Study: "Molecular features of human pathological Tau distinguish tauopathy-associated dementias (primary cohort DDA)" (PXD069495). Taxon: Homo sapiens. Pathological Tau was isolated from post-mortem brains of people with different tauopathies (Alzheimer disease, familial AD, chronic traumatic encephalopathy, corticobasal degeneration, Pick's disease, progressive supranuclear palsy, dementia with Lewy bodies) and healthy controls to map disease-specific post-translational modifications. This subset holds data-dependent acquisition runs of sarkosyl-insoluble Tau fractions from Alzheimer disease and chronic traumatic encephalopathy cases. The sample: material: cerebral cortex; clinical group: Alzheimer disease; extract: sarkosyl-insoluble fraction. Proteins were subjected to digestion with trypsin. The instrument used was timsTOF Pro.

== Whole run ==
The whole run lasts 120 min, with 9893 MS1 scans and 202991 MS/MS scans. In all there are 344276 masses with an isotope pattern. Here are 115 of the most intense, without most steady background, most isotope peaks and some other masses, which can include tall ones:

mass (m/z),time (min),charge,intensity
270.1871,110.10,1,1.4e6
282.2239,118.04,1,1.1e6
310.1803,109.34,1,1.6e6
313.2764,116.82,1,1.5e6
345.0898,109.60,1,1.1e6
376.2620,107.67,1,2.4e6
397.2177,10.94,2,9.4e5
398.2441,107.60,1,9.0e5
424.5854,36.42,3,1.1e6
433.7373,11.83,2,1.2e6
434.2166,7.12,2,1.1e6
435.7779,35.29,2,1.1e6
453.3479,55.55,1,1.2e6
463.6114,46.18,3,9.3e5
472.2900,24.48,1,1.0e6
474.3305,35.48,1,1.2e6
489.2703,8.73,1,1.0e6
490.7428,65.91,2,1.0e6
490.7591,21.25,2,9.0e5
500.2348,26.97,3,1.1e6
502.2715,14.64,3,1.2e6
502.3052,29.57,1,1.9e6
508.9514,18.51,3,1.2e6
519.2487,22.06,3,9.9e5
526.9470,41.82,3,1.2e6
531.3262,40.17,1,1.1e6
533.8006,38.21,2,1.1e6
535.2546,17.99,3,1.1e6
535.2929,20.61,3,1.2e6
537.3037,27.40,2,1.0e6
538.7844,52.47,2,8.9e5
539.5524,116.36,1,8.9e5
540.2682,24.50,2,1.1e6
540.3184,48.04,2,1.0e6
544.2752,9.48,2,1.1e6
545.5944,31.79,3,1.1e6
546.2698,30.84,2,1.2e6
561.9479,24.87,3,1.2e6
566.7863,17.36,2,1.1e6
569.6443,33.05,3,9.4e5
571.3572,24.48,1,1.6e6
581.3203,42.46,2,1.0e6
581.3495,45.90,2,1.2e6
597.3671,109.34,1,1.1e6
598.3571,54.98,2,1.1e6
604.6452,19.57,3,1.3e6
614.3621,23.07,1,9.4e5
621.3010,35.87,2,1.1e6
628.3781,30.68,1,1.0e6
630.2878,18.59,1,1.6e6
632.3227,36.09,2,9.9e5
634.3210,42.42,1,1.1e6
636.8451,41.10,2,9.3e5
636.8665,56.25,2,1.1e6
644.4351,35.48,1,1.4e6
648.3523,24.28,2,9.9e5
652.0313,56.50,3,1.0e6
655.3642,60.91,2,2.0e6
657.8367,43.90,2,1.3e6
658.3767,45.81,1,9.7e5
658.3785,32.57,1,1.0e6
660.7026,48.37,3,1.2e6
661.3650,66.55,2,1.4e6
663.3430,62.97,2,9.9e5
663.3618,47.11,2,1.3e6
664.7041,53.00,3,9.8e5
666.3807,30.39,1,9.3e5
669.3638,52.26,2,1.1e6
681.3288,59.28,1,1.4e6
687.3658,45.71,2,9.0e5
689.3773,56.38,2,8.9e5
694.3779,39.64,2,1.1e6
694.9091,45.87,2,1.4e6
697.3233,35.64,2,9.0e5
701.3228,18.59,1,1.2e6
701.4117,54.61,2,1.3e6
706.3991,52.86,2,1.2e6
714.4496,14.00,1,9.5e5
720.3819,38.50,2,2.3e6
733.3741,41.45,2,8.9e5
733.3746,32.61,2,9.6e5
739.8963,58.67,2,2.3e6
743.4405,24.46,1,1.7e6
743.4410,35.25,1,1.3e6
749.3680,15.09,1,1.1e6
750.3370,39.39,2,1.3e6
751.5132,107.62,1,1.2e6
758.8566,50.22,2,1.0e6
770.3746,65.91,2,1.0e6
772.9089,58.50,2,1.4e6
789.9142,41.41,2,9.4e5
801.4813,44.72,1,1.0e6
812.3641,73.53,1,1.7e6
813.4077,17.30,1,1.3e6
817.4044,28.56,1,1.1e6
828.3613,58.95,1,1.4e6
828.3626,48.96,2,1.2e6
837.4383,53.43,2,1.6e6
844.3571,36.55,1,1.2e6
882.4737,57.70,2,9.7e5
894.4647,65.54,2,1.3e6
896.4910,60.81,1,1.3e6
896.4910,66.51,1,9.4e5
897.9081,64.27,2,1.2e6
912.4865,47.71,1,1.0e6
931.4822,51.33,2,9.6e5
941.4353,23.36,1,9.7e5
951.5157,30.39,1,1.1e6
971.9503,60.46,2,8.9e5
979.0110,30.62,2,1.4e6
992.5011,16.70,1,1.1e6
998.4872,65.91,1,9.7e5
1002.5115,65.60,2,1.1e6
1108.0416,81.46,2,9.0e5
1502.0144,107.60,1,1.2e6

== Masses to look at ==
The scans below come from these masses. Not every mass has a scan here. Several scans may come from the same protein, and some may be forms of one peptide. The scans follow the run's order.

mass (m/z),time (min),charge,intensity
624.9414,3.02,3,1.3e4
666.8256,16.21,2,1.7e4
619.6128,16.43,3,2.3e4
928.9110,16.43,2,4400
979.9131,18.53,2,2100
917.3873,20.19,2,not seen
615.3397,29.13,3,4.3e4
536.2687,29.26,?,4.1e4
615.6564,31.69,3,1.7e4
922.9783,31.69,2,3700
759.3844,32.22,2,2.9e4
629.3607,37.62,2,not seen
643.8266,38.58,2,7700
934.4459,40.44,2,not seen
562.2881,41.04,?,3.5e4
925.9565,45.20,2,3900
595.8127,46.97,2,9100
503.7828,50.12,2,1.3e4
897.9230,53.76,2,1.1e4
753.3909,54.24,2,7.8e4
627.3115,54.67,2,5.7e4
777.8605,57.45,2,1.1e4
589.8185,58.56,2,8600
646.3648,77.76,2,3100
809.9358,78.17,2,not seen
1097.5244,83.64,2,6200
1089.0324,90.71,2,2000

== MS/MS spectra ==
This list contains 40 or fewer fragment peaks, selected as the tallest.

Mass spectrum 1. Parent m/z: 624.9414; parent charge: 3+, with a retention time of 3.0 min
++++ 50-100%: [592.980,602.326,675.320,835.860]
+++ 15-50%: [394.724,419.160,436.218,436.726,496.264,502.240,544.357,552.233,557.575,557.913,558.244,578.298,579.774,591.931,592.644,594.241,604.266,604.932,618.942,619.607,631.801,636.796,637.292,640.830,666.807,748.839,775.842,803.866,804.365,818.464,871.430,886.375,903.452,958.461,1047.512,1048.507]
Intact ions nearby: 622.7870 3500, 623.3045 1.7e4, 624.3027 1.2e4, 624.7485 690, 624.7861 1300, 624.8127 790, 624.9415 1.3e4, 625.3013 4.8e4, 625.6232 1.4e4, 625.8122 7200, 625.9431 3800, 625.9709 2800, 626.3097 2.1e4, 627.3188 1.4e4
Fragment assignments:
y6(2+): 394.724
y4: 544.357
y14(3+): 557.575
y14(3+) M+1: 557.913
y14(3+) M+2: 558.244
y10-NH3(2+): 579.774
precursor-H2O(3+): 618.942
y11(2+): 631.801
y12-NH3(2+): 666.807
y12(2+): 675.320
y13(2+): 748.839
y14-CH4SO(2+): 803.866
y14-CH4SO(2+) M+1: 804.365
y14(2+): 835.860
y15(2+): 886.375
y7: 903.452
y9: 1047.512
y9 M+1: 1048.507
Candidate sequences:
#1 TTC[Propionamide]M[Oxidation]SSQGSDDEQIKR, 0.99

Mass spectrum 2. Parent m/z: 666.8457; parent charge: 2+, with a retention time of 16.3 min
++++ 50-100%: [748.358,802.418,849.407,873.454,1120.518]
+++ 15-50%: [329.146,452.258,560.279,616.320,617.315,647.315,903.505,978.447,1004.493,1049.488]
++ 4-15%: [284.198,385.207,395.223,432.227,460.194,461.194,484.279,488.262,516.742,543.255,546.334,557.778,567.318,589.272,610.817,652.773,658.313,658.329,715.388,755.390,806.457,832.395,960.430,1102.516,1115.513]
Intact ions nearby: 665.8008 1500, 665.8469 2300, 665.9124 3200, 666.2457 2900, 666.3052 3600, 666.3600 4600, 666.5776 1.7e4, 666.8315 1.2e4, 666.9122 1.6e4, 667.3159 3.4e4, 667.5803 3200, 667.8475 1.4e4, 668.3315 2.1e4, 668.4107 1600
Fragment assignments:
b3: 284.198
internal LAAE: 385.207
y3: 432.227
b5: 484.279
y9-NH3(2+): 516.742
y4-NH3: 543.255
y4: 560.279
b6-H2O: 567.318
y11(2+): 617.315
y5: 647.315
precursor-NH3(2+): 658.329
y6: 748.358
b8-H2O: 755.390
y7-NH3: 832.395
y7: 849.407
y8-H2O: 960.430
y8: 978.447
y9: 1049.488
y10-H2O: 1102.516
y10: 1120.518
Candidate sequences:
#1 VLAAETTSQQER, 0.99

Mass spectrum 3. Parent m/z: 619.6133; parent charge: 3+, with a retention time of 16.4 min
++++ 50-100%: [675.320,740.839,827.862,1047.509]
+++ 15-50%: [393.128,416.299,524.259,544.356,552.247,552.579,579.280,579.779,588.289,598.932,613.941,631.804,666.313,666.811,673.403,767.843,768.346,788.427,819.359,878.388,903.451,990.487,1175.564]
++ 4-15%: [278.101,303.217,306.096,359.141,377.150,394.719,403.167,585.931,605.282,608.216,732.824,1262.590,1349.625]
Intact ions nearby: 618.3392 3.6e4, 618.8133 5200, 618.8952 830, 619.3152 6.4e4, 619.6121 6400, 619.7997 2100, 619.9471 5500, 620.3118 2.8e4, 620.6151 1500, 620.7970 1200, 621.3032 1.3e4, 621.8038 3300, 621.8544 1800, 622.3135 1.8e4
Compared with scan 1, the neutral mass is about 15.98 Da lighter. The peaks in common include that scan's y4, y6(2+), y7, y9, y11(2+) and y12(2+). Shifted by that mass, divided by the ion's charge: scan 1's y13(2+) to 740.839, y14(2+) to 827.862, y14(3+) to 552.247, y15(2+) to 878.388.
Fragment assignments:
internal C[Propionamide]M-CO: 278.101
y2: 303.217
internal C[Propionamide]M: 306.096
b3-H2O: 359.141
b3: 377.150
internal C[Propionamide]MS: 393.128
y6(2+): 394.719
y3: 416.299
y9(2+): 524.259
y4: 544.356
y14(3+): 552.247
y14(3+) M+1: 552.579
y10-H2O(2+): 579.280
y10-NH3(2+): 579.779
y15(3+): 585.931
y10(2+): 588.289
precursor-NH3(3+): 613.941
y11(2+): 631.804
y12-H2O(2+): 666.313
y12-NH3(2+): 666.811
y5: 673.403
y12(2+): 675.320
y13(2+): 740.839
y6: 788.427
y14-NH3(2+): 819.359
y14(2+): 827.862
y15(2+): 878.388
y7: 903.451
y8: 990.487
y9: 1047.509
y10: 1175.564
y11: 1262.590
y12: 1349.625
Candidate sequences:
#1 TTC[Propionamide]MSSQGSDDEQIKR, 0.99

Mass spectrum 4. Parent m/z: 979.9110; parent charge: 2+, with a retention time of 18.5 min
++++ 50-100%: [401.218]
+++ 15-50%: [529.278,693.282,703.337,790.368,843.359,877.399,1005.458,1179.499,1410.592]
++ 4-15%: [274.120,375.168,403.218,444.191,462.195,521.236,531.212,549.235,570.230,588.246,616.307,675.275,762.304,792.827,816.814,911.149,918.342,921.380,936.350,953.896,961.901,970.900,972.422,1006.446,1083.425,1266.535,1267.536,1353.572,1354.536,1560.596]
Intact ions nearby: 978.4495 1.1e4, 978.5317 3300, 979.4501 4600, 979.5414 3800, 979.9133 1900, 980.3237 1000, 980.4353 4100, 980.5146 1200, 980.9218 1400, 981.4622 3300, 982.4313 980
Fragment assignments:
b2: 274.120
b3: 375.168
y3: 401.218
b4-H2O: 444.191
b4: 462.195
a5: 521.236
y4: 529.278
b5-H2O: 531.212
b5: 549.235
b6-H2O: 588.246
y5: 616.307
b7-H2O: 675.275
b7: 693.282
y6: 703.337
b8-H2O: 762.304
y7: 790.368
y15(2+): 792.827
y16(2+): 843.359
y8: 877.399
b9-H2O: 936.350
precursor-H2O(2+): 970.900
y9: 1005.458
y10: 1179.499
y11: 1266.535
y12: 1353.572
y13: 1410.592
Candidate sequences:
#1 SWTSSGSSC[Propionamide]QSSSSQPER, 0.99

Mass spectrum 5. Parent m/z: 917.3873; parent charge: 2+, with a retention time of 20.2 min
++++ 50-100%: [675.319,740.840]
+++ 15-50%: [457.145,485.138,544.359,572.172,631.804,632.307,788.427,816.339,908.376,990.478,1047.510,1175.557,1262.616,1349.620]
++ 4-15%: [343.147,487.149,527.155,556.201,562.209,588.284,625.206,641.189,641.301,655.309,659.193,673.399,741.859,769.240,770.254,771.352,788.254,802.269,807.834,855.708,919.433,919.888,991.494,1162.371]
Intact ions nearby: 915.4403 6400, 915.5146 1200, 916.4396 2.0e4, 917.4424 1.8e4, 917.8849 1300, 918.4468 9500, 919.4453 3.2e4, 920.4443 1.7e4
Compared with scan 3, the neutral mass is about 23.06 Da lighter. Recurring here: scan 3's y9, y10, y10(2+), y11, y11(2+), y12, y12(2+) and y13(2+). Shifted by that mass, divided by the ion's charge: that scan's y14(2+) to 816.339.
Fragment assignments:
a4: 457.145
b4: 485.138
y4: 544.359
b5: 572.172
y10(2+): 588.284
y11(2+): 631.804
y11(2+) M+1: 632.307
b6-H2O: 641.189
b6: 659.193
y5: 673.399
y12(2+): 675.319
y13(2+): 740.840
b7-H2O: 769.240
y6: 788.427
y14-NH3(2+): 807.834
y14(2+): 816.339
precursor-H2O(2+): 908.376
y8: 990.478
y9: 1047.510
y10: 1175.557
y11: 1262.616
y12: 1349.620
Candidate sequences:
#1 TTC[Trioxidation]MSSQGSDDEQIKR, 0.90

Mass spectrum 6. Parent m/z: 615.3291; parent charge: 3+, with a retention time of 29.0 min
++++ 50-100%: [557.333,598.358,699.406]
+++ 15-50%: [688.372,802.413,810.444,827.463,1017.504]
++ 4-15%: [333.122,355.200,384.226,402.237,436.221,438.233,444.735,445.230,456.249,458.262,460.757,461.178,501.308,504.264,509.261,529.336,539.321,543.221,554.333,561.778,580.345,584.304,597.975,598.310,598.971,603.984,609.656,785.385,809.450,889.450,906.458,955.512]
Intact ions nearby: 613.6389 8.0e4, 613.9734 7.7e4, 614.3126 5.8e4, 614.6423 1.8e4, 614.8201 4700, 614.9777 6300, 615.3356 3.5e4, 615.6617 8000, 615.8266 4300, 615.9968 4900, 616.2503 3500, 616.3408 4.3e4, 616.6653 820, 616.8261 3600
Fragment assignments:
internal MNS: 333.122
internal TPVG: 355.200
y4-H2O: 384.226
y4: 402.237
b8-H2O(2+): 436.221
b8(2+): 445.230
b4: 458.262
y5: 501.308
b9(2+): 509.261
a5: 529.336
b5-H2O: 539.321
b5: 557.333
y6-H2O: 580.345
y6: 598.358
precursor-NH3(3+): 609.656
b6: 688.372
y7: 699.406
b7-NH3: 785.385
b7: 802.413
y8-H2O: 809.450
y8-NH3: 810.444
y8: 827.463
b8: 889.450
y9: 955.512
b9: 1017.504
Candidate sequences:
#1 KTEVVMNSQQTPVGTPK, 0.99

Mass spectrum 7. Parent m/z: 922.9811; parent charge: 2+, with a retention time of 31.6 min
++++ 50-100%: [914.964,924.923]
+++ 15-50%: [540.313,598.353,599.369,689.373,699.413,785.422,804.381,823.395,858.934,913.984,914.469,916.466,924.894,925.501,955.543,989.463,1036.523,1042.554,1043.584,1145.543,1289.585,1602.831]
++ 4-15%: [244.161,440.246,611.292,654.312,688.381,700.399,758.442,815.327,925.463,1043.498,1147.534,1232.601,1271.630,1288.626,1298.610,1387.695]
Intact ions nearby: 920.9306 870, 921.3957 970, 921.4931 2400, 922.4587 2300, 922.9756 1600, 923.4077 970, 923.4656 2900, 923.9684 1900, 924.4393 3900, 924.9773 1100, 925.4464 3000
Relative to scan 6, the neutral mass is about 0.98 Da heavier. Recurring here: scan 6's b6, y6 and y7.
Fragment assignments:
y2: 244.161
b4-H2O: 440.246
b5-NH3: 540.313
y6: 598.353
b6: 688.381
y7: 699.413
y16(2+): 858.934
precursor-H2O(2+): 913.984
precursor-NH3(2+): 914.469
y10: 1042.554
y12: 1288.626
y13: 1387.695
Candidate sequences:
#1 KTEVVMN[Deamidated]SQQTPVGTPK, 0.95

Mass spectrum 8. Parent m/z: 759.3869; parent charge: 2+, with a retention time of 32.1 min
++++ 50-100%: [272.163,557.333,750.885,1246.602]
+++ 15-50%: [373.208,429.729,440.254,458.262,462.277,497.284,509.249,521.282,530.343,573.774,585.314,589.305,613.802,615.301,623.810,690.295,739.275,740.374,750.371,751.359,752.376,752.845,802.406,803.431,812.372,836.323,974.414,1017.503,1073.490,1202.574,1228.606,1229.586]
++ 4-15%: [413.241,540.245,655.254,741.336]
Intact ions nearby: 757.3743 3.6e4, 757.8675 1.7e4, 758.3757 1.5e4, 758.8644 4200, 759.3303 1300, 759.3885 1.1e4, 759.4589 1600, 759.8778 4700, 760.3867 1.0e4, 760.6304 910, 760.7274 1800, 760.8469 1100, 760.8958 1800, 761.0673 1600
Against scan 6, this peptide measures about 326.21 Da lighter. Shared peaks include scan 6's b4, b5, b7, b9 and b9(2+). Moved by the same mass: that scan's y7 to 373.208 (y4 here).
Fragment assignments:
y3: 272.163
y4: 373.208
b4-H2O: 440.254
b4: 458.262
b9(2+): 509.249
b5: 557.333
b11-NH3(2+): 615.301
b11(2+): 623.810
precursor-H2O(2+): 750.371
precursor-NH3(2+): 750.885
b7: 802.406
b9: 1017.503
b11-H2O: 1228.606
b11-NH3: 1229.586
b11: 1246.602
Candidate sequences:
#1 KTEVVMNSQQTPVG, 0.90

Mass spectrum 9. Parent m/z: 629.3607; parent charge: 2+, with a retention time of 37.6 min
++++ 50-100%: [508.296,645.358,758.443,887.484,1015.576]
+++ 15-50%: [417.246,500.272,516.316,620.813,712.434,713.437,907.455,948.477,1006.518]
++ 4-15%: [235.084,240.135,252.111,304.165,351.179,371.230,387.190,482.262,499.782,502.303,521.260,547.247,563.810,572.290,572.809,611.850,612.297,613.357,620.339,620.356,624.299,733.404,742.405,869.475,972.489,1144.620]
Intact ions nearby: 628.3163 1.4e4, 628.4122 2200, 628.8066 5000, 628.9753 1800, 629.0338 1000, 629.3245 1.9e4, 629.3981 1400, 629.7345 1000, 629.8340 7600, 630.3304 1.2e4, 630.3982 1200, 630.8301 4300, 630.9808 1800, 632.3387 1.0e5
Fragment assignments:
y2: 304.165
b3: 371.230
internal EKE: 387.190
y3: 417.246
b4-H2O: 482.262
y8-NH3(2+): 499.782
b4: 500.272
y8(2+): 508.296
y4: 516.316
y9-H2O(2+): 563.810
y9(2+): 572.809
b5: 613.357
precursor-H2O(2+): 620.356
y5: 645.358
b6: 742.405
y6: 758.443
y7-H2O: 869.475
y7: 887.484
y8: 1015.576
y9: 1144.620
Candidate sequences:
#1 LEKEIEVLER, 0.99

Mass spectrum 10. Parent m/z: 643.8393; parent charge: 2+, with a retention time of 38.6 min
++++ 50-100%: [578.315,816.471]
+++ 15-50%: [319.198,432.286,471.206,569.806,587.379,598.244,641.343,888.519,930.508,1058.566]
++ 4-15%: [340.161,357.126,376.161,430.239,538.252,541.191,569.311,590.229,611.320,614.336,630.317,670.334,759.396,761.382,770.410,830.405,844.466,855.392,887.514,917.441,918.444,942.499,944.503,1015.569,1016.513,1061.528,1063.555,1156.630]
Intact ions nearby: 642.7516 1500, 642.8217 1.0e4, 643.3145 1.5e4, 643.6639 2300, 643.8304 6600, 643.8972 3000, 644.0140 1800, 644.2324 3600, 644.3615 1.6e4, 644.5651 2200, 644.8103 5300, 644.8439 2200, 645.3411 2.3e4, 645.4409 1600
Fragment assignments:
y3: 319.198
internal PQN: 340.161
y4: 432.286
b4: 471.206
y10-H2O(2+): 569.311
y10-NH3(2+): 569.806
y10(2+): 578.315
y7: 816.471
b7: 855.392
y8: 930.508
y9: 1058.566
Candidate sequences:
#1 MPQNPC[Propionamide]IIATK, 0.99

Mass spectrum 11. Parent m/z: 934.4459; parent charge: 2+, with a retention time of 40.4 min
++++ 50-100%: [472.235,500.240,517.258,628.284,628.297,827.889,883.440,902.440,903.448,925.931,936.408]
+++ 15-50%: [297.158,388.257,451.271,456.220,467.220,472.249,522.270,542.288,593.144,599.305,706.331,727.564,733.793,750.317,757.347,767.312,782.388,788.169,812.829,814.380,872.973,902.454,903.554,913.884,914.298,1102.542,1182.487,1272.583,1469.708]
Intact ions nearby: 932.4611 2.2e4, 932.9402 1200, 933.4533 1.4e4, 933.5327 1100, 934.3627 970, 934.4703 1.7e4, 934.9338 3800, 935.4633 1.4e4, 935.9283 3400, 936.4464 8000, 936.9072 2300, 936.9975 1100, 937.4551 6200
Fragment assignments:
b5: 500.240
b6: 599.305
y6: 782.388
b8: 814.380
y7: 883.440
precursor-CH4SO(2+): 902.454
precursor-NH3(2+): 925.931
Candidate sequences:
#1 VN[Deamidated]GEVVQSGNTNQM[Oxidation]VFK, 0.50
#2 something else, 0.50

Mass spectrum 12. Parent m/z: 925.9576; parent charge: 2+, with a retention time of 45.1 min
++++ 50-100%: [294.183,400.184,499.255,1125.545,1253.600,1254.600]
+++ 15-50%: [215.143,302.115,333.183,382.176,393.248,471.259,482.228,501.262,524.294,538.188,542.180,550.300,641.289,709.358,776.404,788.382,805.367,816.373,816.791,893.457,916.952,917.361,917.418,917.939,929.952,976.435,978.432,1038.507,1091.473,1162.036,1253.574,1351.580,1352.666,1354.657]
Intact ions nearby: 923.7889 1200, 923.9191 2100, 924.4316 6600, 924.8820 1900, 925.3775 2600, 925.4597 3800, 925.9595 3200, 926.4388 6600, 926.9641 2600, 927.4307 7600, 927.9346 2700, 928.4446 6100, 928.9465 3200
Fragment assignments:
y2: 294.183
b4-H2O: 382.176
y3: 393.248
b4: 400.184
a5: 471.259
b5-NH3: 482.228
b5: 499.255
y4: 524.294
b7-NH3: 709.358
precursor-H2O(2+): 916.952
y9: 1038.507
y10: 1125.545
y11: 1253.600
y11 M+1: 1254.600
y12: 1352.666
Candidate sequences:
#1 VNGEVVQSGNTNQMVFK, 0.99

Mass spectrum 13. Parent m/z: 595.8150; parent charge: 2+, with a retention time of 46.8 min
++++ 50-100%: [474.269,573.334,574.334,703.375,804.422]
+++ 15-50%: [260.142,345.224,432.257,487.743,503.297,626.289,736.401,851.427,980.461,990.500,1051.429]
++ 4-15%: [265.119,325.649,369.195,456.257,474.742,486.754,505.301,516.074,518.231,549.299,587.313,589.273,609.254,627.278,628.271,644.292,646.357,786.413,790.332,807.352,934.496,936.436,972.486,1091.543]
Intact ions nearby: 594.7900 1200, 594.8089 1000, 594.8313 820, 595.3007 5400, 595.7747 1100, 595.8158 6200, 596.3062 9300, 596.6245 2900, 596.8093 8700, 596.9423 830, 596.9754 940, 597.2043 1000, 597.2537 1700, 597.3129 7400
Fragment assignments:
b3-H2O: 369.195
y4: 432.257
y9-H2O(2+): 486.754
y5: 503.297
y6: 574.334
y7: 703.375
y8-H2O: 786.413
y8: 804.422
y9-H2O: 972.486
y9: 990.500
y10: 1091.543
Candidate sequences:
#1 VTWTEAAGSIR, 0.99
Probably mixed in: NKDQGTYEDYVEGLR, charge 3, m/z 596.28; its peaks: y3 345.224, y4 474.269, y5 573.334, y6 736.401, y7 851.427, b9 1051.429

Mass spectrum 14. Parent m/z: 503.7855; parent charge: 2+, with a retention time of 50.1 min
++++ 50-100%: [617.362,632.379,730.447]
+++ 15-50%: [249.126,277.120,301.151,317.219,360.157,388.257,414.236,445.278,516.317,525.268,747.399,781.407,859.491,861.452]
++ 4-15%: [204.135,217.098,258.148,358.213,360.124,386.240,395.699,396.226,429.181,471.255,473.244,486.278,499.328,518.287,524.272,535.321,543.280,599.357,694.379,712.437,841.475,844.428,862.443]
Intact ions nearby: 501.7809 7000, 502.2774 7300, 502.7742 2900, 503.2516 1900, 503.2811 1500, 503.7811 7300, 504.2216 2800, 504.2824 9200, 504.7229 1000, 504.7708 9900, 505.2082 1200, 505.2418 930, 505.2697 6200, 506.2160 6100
Fragment assignments:
y2: 204.135
a2: 249.126
b2: 277.120
internal TAGA: 301.151
y3: 317.219
y4: 388.257
y5: 445.278
b4-H2O: 473.244
y6: 516.317
y7-H2O: 599.357
y7: 617.362
y8-H2O: 712.437
y8: 730.447
y9-H2O: 841.475
y9: 859.491
Candidate sequences:
#1 FEITAGALGK, 0.99

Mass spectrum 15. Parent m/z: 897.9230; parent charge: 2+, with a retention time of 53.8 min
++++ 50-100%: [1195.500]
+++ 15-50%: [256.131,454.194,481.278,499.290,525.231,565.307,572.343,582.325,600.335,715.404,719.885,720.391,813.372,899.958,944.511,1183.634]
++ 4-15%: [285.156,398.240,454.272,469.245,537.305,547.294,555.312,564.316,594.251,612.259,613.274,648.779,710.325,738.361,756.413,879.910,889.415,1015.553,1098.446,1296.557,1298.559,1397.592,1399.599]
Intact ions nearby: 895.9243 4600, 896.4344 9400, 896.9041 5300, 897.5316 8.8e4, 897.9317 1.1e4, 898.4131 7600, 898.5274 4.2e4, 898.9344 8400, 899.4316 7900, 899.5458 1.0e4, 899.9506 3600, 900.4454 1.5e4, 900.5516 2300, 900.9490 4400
Fragment assignments:
internal TPG: 256.131
b3: 285.156
b4: 398.240
b5-H2O: 481.278
b5: 499.290
a6: 572.343
b6-H2O: 582.325
b6: 600.335
y12(2+): 648.779
y6: 710.325
precursor-NH3(2+): 889.415
y10: 1098.446
y11: 1195.500
y12: 1296.557
y13: 1397.592
Candidate sequences:
#1 GLNLTTPGESDGFC[Propionamide]ANK, 0.90

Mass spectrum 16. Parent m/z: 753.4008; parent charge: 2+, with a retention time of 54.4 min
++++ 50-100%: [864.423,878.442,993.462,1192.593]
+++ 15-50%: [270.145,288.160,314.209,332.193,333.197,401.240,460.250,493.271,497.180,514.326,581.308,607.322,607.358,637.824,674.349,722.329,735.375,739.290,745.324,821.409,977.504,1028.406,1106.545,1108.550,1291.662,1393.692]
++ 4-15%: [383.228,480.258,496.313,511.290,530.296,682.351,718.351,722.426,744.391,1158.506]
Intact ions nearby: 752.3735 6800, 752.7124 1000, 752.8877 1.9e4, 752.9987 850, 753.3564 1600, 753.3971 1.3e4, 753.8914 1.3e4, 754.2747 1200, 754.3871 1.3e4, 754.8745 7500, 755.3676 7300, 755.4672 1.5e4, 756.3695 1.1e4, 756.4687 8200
Fragment assignments:
b3: 314.209
y9-H2O(2+): 480.258
b5-H2O: 511.290
y12-NH3(2+): 637.824
y6: 674.349
precursor-H2O(2+): 744.391
y7: 821.409
y8: 878.442
y9: 977.504
y11: 1192.593
y12: 1291.662
Candidate sequences:
#1 TIVNTVGFGDQINK, 0.90

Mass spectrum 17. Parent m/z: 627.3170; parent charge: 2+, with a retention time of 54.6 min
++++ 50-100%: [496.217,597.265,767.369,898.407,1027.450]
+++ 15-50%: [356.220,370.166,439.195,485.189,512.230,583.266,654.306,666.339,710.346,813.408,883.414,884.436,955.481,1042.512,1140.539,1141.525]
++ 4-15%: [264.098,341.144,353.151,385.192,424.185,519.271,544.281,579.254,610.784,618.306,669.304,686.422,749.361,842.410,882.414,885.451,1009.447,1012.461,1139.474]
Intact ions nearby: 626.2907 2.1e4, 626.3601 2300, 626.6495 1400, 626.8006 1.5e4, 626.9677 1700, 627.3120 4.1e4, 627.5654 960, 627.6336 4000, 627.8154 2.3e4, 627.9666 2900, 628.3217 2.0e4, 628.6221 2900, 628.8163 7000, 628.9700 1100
Fragment assignments:
b5-NH3: 424.185
y4: 519.271
precursor-H2O(2+): 618.306
y5: 666.339
y6: 813.408
y7: 884.436
y8: 955.481
y9: 1042.512
Candidate sequences:
#1 NPSAAFFC[Propionamide]VAR, 0.99

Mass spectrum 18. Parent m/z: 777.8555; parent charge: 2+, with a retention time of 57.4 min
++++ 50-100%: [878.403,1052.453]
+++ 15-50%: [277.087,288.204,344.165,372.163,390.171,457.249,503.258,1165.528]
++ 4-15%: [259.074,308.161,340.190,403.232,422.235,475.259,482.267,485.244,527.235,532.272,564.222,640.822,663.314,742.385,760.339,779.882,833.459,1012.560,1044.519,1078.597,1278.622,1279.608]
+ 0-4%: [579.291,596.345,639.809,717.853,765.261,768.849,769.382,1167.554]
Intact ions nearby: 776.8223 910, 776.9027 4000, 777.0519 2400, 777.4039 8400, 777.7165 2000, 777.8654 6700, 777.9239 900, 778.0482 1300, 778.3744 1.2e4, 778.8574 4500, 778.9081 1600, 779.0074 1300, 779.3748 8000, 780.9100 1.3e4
Fragment assignments:
b2-H2O: 259.074
b2: 277.087
y2: 288.204
b3-H2O: 372.163
b3: 390.171
y3: 403.232
a4: 475.259
b4-H2O: 485.244
b4: 503.258
y4: 532.272
y10(2+): 639.809
y5: 663.314
b6-H2O: 760.339
precursor-H2O(2+): 768.849
y7: 878.403
y8: 1052.453
y9: 1165.528
y10: 1278.622
Candidate sequences:
#1 EM[Oxidation]LIC[Propionamide]TNMEDLR, 0.99

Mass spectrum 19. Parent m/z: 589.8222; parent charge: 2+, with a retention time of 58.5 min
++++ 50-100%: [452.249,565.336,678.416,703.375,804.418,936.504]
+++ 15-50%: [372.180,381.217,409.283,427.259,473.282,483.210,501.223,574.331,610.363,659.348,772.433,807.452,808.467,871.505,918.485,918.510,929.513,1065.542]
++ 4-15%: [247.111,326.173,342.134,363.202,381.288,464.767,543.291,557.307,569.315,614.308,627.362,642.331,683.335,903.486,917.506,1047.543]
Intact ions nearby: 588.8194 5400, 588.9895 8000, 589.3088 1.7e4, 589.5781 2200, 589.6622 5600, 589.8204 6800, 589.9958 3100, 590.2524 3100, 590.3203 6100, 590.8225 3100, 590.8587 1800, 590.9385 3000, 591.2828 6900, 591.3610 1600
Fragment assignments:
y3-H2O: 363.202
b3: 372.180
y3: 381.217
internal EIIA: 427.259
y4: 452.249
b4-H2O: 483.210
b4: 501.223
y5: 565.336
b5: 614.308
y6: 678.416
y7: 807.452
y8-H2O: 918.485
y8: 936.504
y9-H2O: 1047.543
y9: 1065.542
Candidate sequences:
#1 LEEEIIAFSK, 0.99

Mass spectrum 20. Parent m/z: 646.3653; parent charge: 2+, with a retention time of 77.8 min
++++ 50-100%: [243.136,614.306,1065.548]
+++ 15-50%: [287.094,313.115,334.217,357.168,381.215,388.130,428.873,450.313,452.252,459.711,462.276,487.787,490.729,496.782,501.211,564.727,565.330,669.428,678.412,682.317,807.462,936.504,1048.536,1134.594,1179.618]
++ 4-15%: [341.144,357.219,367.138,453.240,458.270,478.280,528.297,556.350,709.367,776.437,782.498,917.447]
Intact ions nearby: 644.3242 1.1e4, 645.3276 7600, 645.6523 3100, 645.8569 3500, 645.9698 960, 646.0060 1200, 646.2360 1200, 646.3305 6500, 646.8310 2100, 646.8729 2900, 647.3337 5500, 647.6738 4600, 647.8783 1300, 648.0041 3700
Relative to scan 19, the neutral mass is about 113.09 Da heavier. Recurring here: scan 19's y3, y4, y5, y6, y7, y8 and y9. Shifted by that mass: that scan's b4 to 614.306 (b5 here).
Fragment assignments:
internal LE: 243.136
y3: 381.215
y4: 452.252
y5: 565.330
b5: 614.306
y6: 678.412
b6-H2O: 709.367
y7: 807.462
y8: 936.504
y9-NH3: 1048.536
y9: 1065.548
Candidate sequences:
#1 LLEEEIIAFSK, 0.99

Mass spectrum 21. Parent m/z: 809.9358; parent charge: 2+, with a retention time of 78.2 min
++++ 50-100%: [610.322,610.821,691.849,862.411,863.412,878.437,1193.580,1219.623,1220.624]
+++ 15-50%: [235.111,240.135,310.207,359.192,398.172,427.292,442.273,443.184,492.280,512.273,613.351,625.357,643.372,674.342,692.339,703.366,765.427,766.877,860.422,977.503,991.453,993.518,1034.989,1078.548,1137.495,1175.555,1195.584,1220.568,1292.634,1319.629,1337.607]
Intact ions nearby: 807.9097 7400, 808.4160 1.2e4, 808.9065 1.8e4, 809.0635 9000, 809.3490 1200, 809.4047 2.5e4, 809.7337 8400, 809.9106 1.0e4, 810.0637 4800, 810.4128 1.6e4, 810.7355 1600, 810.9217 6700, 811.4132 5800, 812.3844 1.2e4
Compared with scan 16, this peptide measures about 113.07 Da heavier. The peaks in common include that scan's y6, y8 and y9.
Fragment assignments:
b3-H2O: 310.207
b4: 427.292
b6-NH3: 625.357
y6: 674.342
y8-H2O: 860.422
y8: 878.437
y9: 977.503
y10: 1078.548
y11-NH3: 1175.555
Candidate sequences:
#1 LTIVNTVGFGDQINK, 0.90

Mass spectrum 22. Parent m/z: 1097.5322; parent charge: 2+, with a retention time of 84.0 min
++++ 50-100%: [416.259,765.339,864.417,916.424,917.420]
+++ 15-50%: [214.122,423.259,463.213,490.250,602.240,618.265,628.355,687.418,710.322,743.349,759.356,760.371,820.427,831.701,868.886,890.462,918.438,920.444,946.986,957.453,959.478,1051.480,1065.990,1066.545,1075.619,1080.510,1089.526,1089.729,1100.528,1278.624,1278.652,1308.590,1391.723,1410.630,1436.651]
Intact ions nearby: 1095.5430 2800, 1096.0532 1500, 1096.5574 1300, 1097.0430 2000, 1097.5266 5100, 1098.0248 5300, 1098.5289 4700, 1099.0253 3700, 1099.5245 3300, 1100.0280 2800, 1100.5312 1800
Fragment assignments:
b2: 214.122
y4: 490.250
b6: 618.265
y7: 765.339
y8: 864.417
b9: 916.424
b9 M+1: 917.420
y12: 1278.652
y13: 1391.723
Candidate sequences:
#1 VNAAM[Oxidation]N[Deamidated]GQLPFAVVGSMDEVK, 0.80
#2 something else, 0.20

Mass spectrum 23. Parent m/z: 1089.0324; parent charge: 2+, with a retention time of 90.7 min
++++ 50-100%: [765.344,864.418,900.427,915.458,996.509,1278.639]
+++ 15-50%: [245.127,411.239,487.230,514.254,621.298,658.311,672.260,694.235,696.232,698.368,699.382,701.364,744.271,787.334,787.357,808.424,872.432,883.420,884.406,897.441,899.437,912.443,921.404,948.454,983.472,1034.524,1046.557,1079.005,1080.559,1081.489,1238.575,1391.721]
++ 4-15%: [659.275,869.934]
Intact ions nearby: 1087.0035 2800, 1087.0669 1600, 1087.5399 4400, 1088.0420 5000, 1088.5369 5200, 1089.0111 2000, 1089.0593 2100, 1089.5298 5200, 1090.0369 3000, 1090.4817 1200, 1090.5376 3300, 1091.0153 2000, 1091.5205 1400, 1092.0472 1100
Fragment assignments:
b5: 487.230
y5: 621.298
b7: 658.311
y7: 765.344
y8: 864.418
b9: 899.437
b10: 996.509
y10: 1034.524
y12: 1278.639
y13: 1391.721
Candidate sequences:
#1 VNAAMNGQLPFAVVGSMDEVK, 0.90

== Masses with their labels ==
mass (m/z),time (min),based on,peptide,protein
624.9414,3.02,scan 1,TTC[Propionamide]M[Oxidation]SSQGSDDEQIKR,SEPTIN10
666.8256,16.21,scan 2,VLAAETTSQQER,PALM
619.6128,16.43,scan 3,TTC[Propionamide]MSSQGSDDEQIKR,SEPTIN10
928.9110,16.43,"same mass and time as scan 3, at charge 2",TTC[Propionamide]MSSQGSDDEQIKR,SEPTIN10
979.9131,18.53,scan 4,SWTSSGSSC[Propionamide]QSSSSQPER,MAST3
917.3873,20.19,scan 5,TTC[Trioxidation]MSSQGSDDEQIKR,SEPTIN10
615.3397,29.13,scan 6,KTEVVMNSQQTPVGTPK,PALM
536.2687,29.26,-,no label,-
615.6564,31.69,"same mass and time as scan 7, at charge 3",KTEVVMN[Deamidated]SQQTPVGTPK,PALM
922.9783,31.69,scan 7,KTEVVMN[Deamidated]SQQTPVGTPK,PALM
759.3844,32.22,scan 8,KTEVVMNSQQTPVG,PALM
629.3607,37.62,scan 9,LEKEIEVLER,PALM
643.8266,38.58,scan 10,MPQNPC[Propionamide]IIATK,RBBP4
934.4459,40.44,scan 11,VN[Deamidated]GEVVQSGNTNQM[Oxidation]VFK (uncertain),"FAHD2A, if the peptide is right"
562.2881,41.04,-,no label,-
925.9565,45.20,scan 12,VNGEVVQSGNTNQMVFK,FAHD2A
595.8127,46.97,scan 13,VTWTEAAGSIR,CRYZL1
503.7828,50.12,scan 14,FEITAGALGK,CHMP3
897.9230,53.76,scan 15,GLNLTTPGESDGFC[Propionamide]ANK,CORO7 (or a close relative)
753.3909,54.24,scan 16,TIVNTVGFGDQINK,SEPTIN10
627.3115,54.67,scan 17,NPSAAFFC[Propionamide]VAR,GGCT
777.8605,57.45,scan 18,EM[Oxidation]LIC[Propionamide]TNMEDLR,SEPTIN10
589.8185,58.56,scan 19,LEEEIIAFSK,SEPTIN10
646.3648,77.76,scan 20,LLEEEIIAFSK,SEPTIN10
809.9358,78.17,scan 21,LTIVNTVGFGDQINK,SEPTIN10
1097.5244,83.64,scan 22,VNAAM[Oxidation]N[Deamidated]GQLPFAVVGSMDEVK (uncertain),"SEPTIN10, if the peptide is right"
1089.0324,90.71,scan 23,VNAAMNGQLPFAVVGSMDEVK,SEPTIN10

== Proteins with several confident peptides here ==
- Scans 1, 3, 5, 16, 18, 19, 20, 21 and 23: 7 peptides of Septin-10 (SEPTIN10, Q9P0V9). These scans cover residues 20-35, 121-135, 249-269, 300-311 and 412-422 of its 454 residues. Scan 22 may belong here too.
- Scans 2, 6, 7, 8 and 9: 4 peptides of Paralemmin-1 (PALM, O75781). These scans cover residues 3-14, 91-100 and 131-147 of its 387 residues.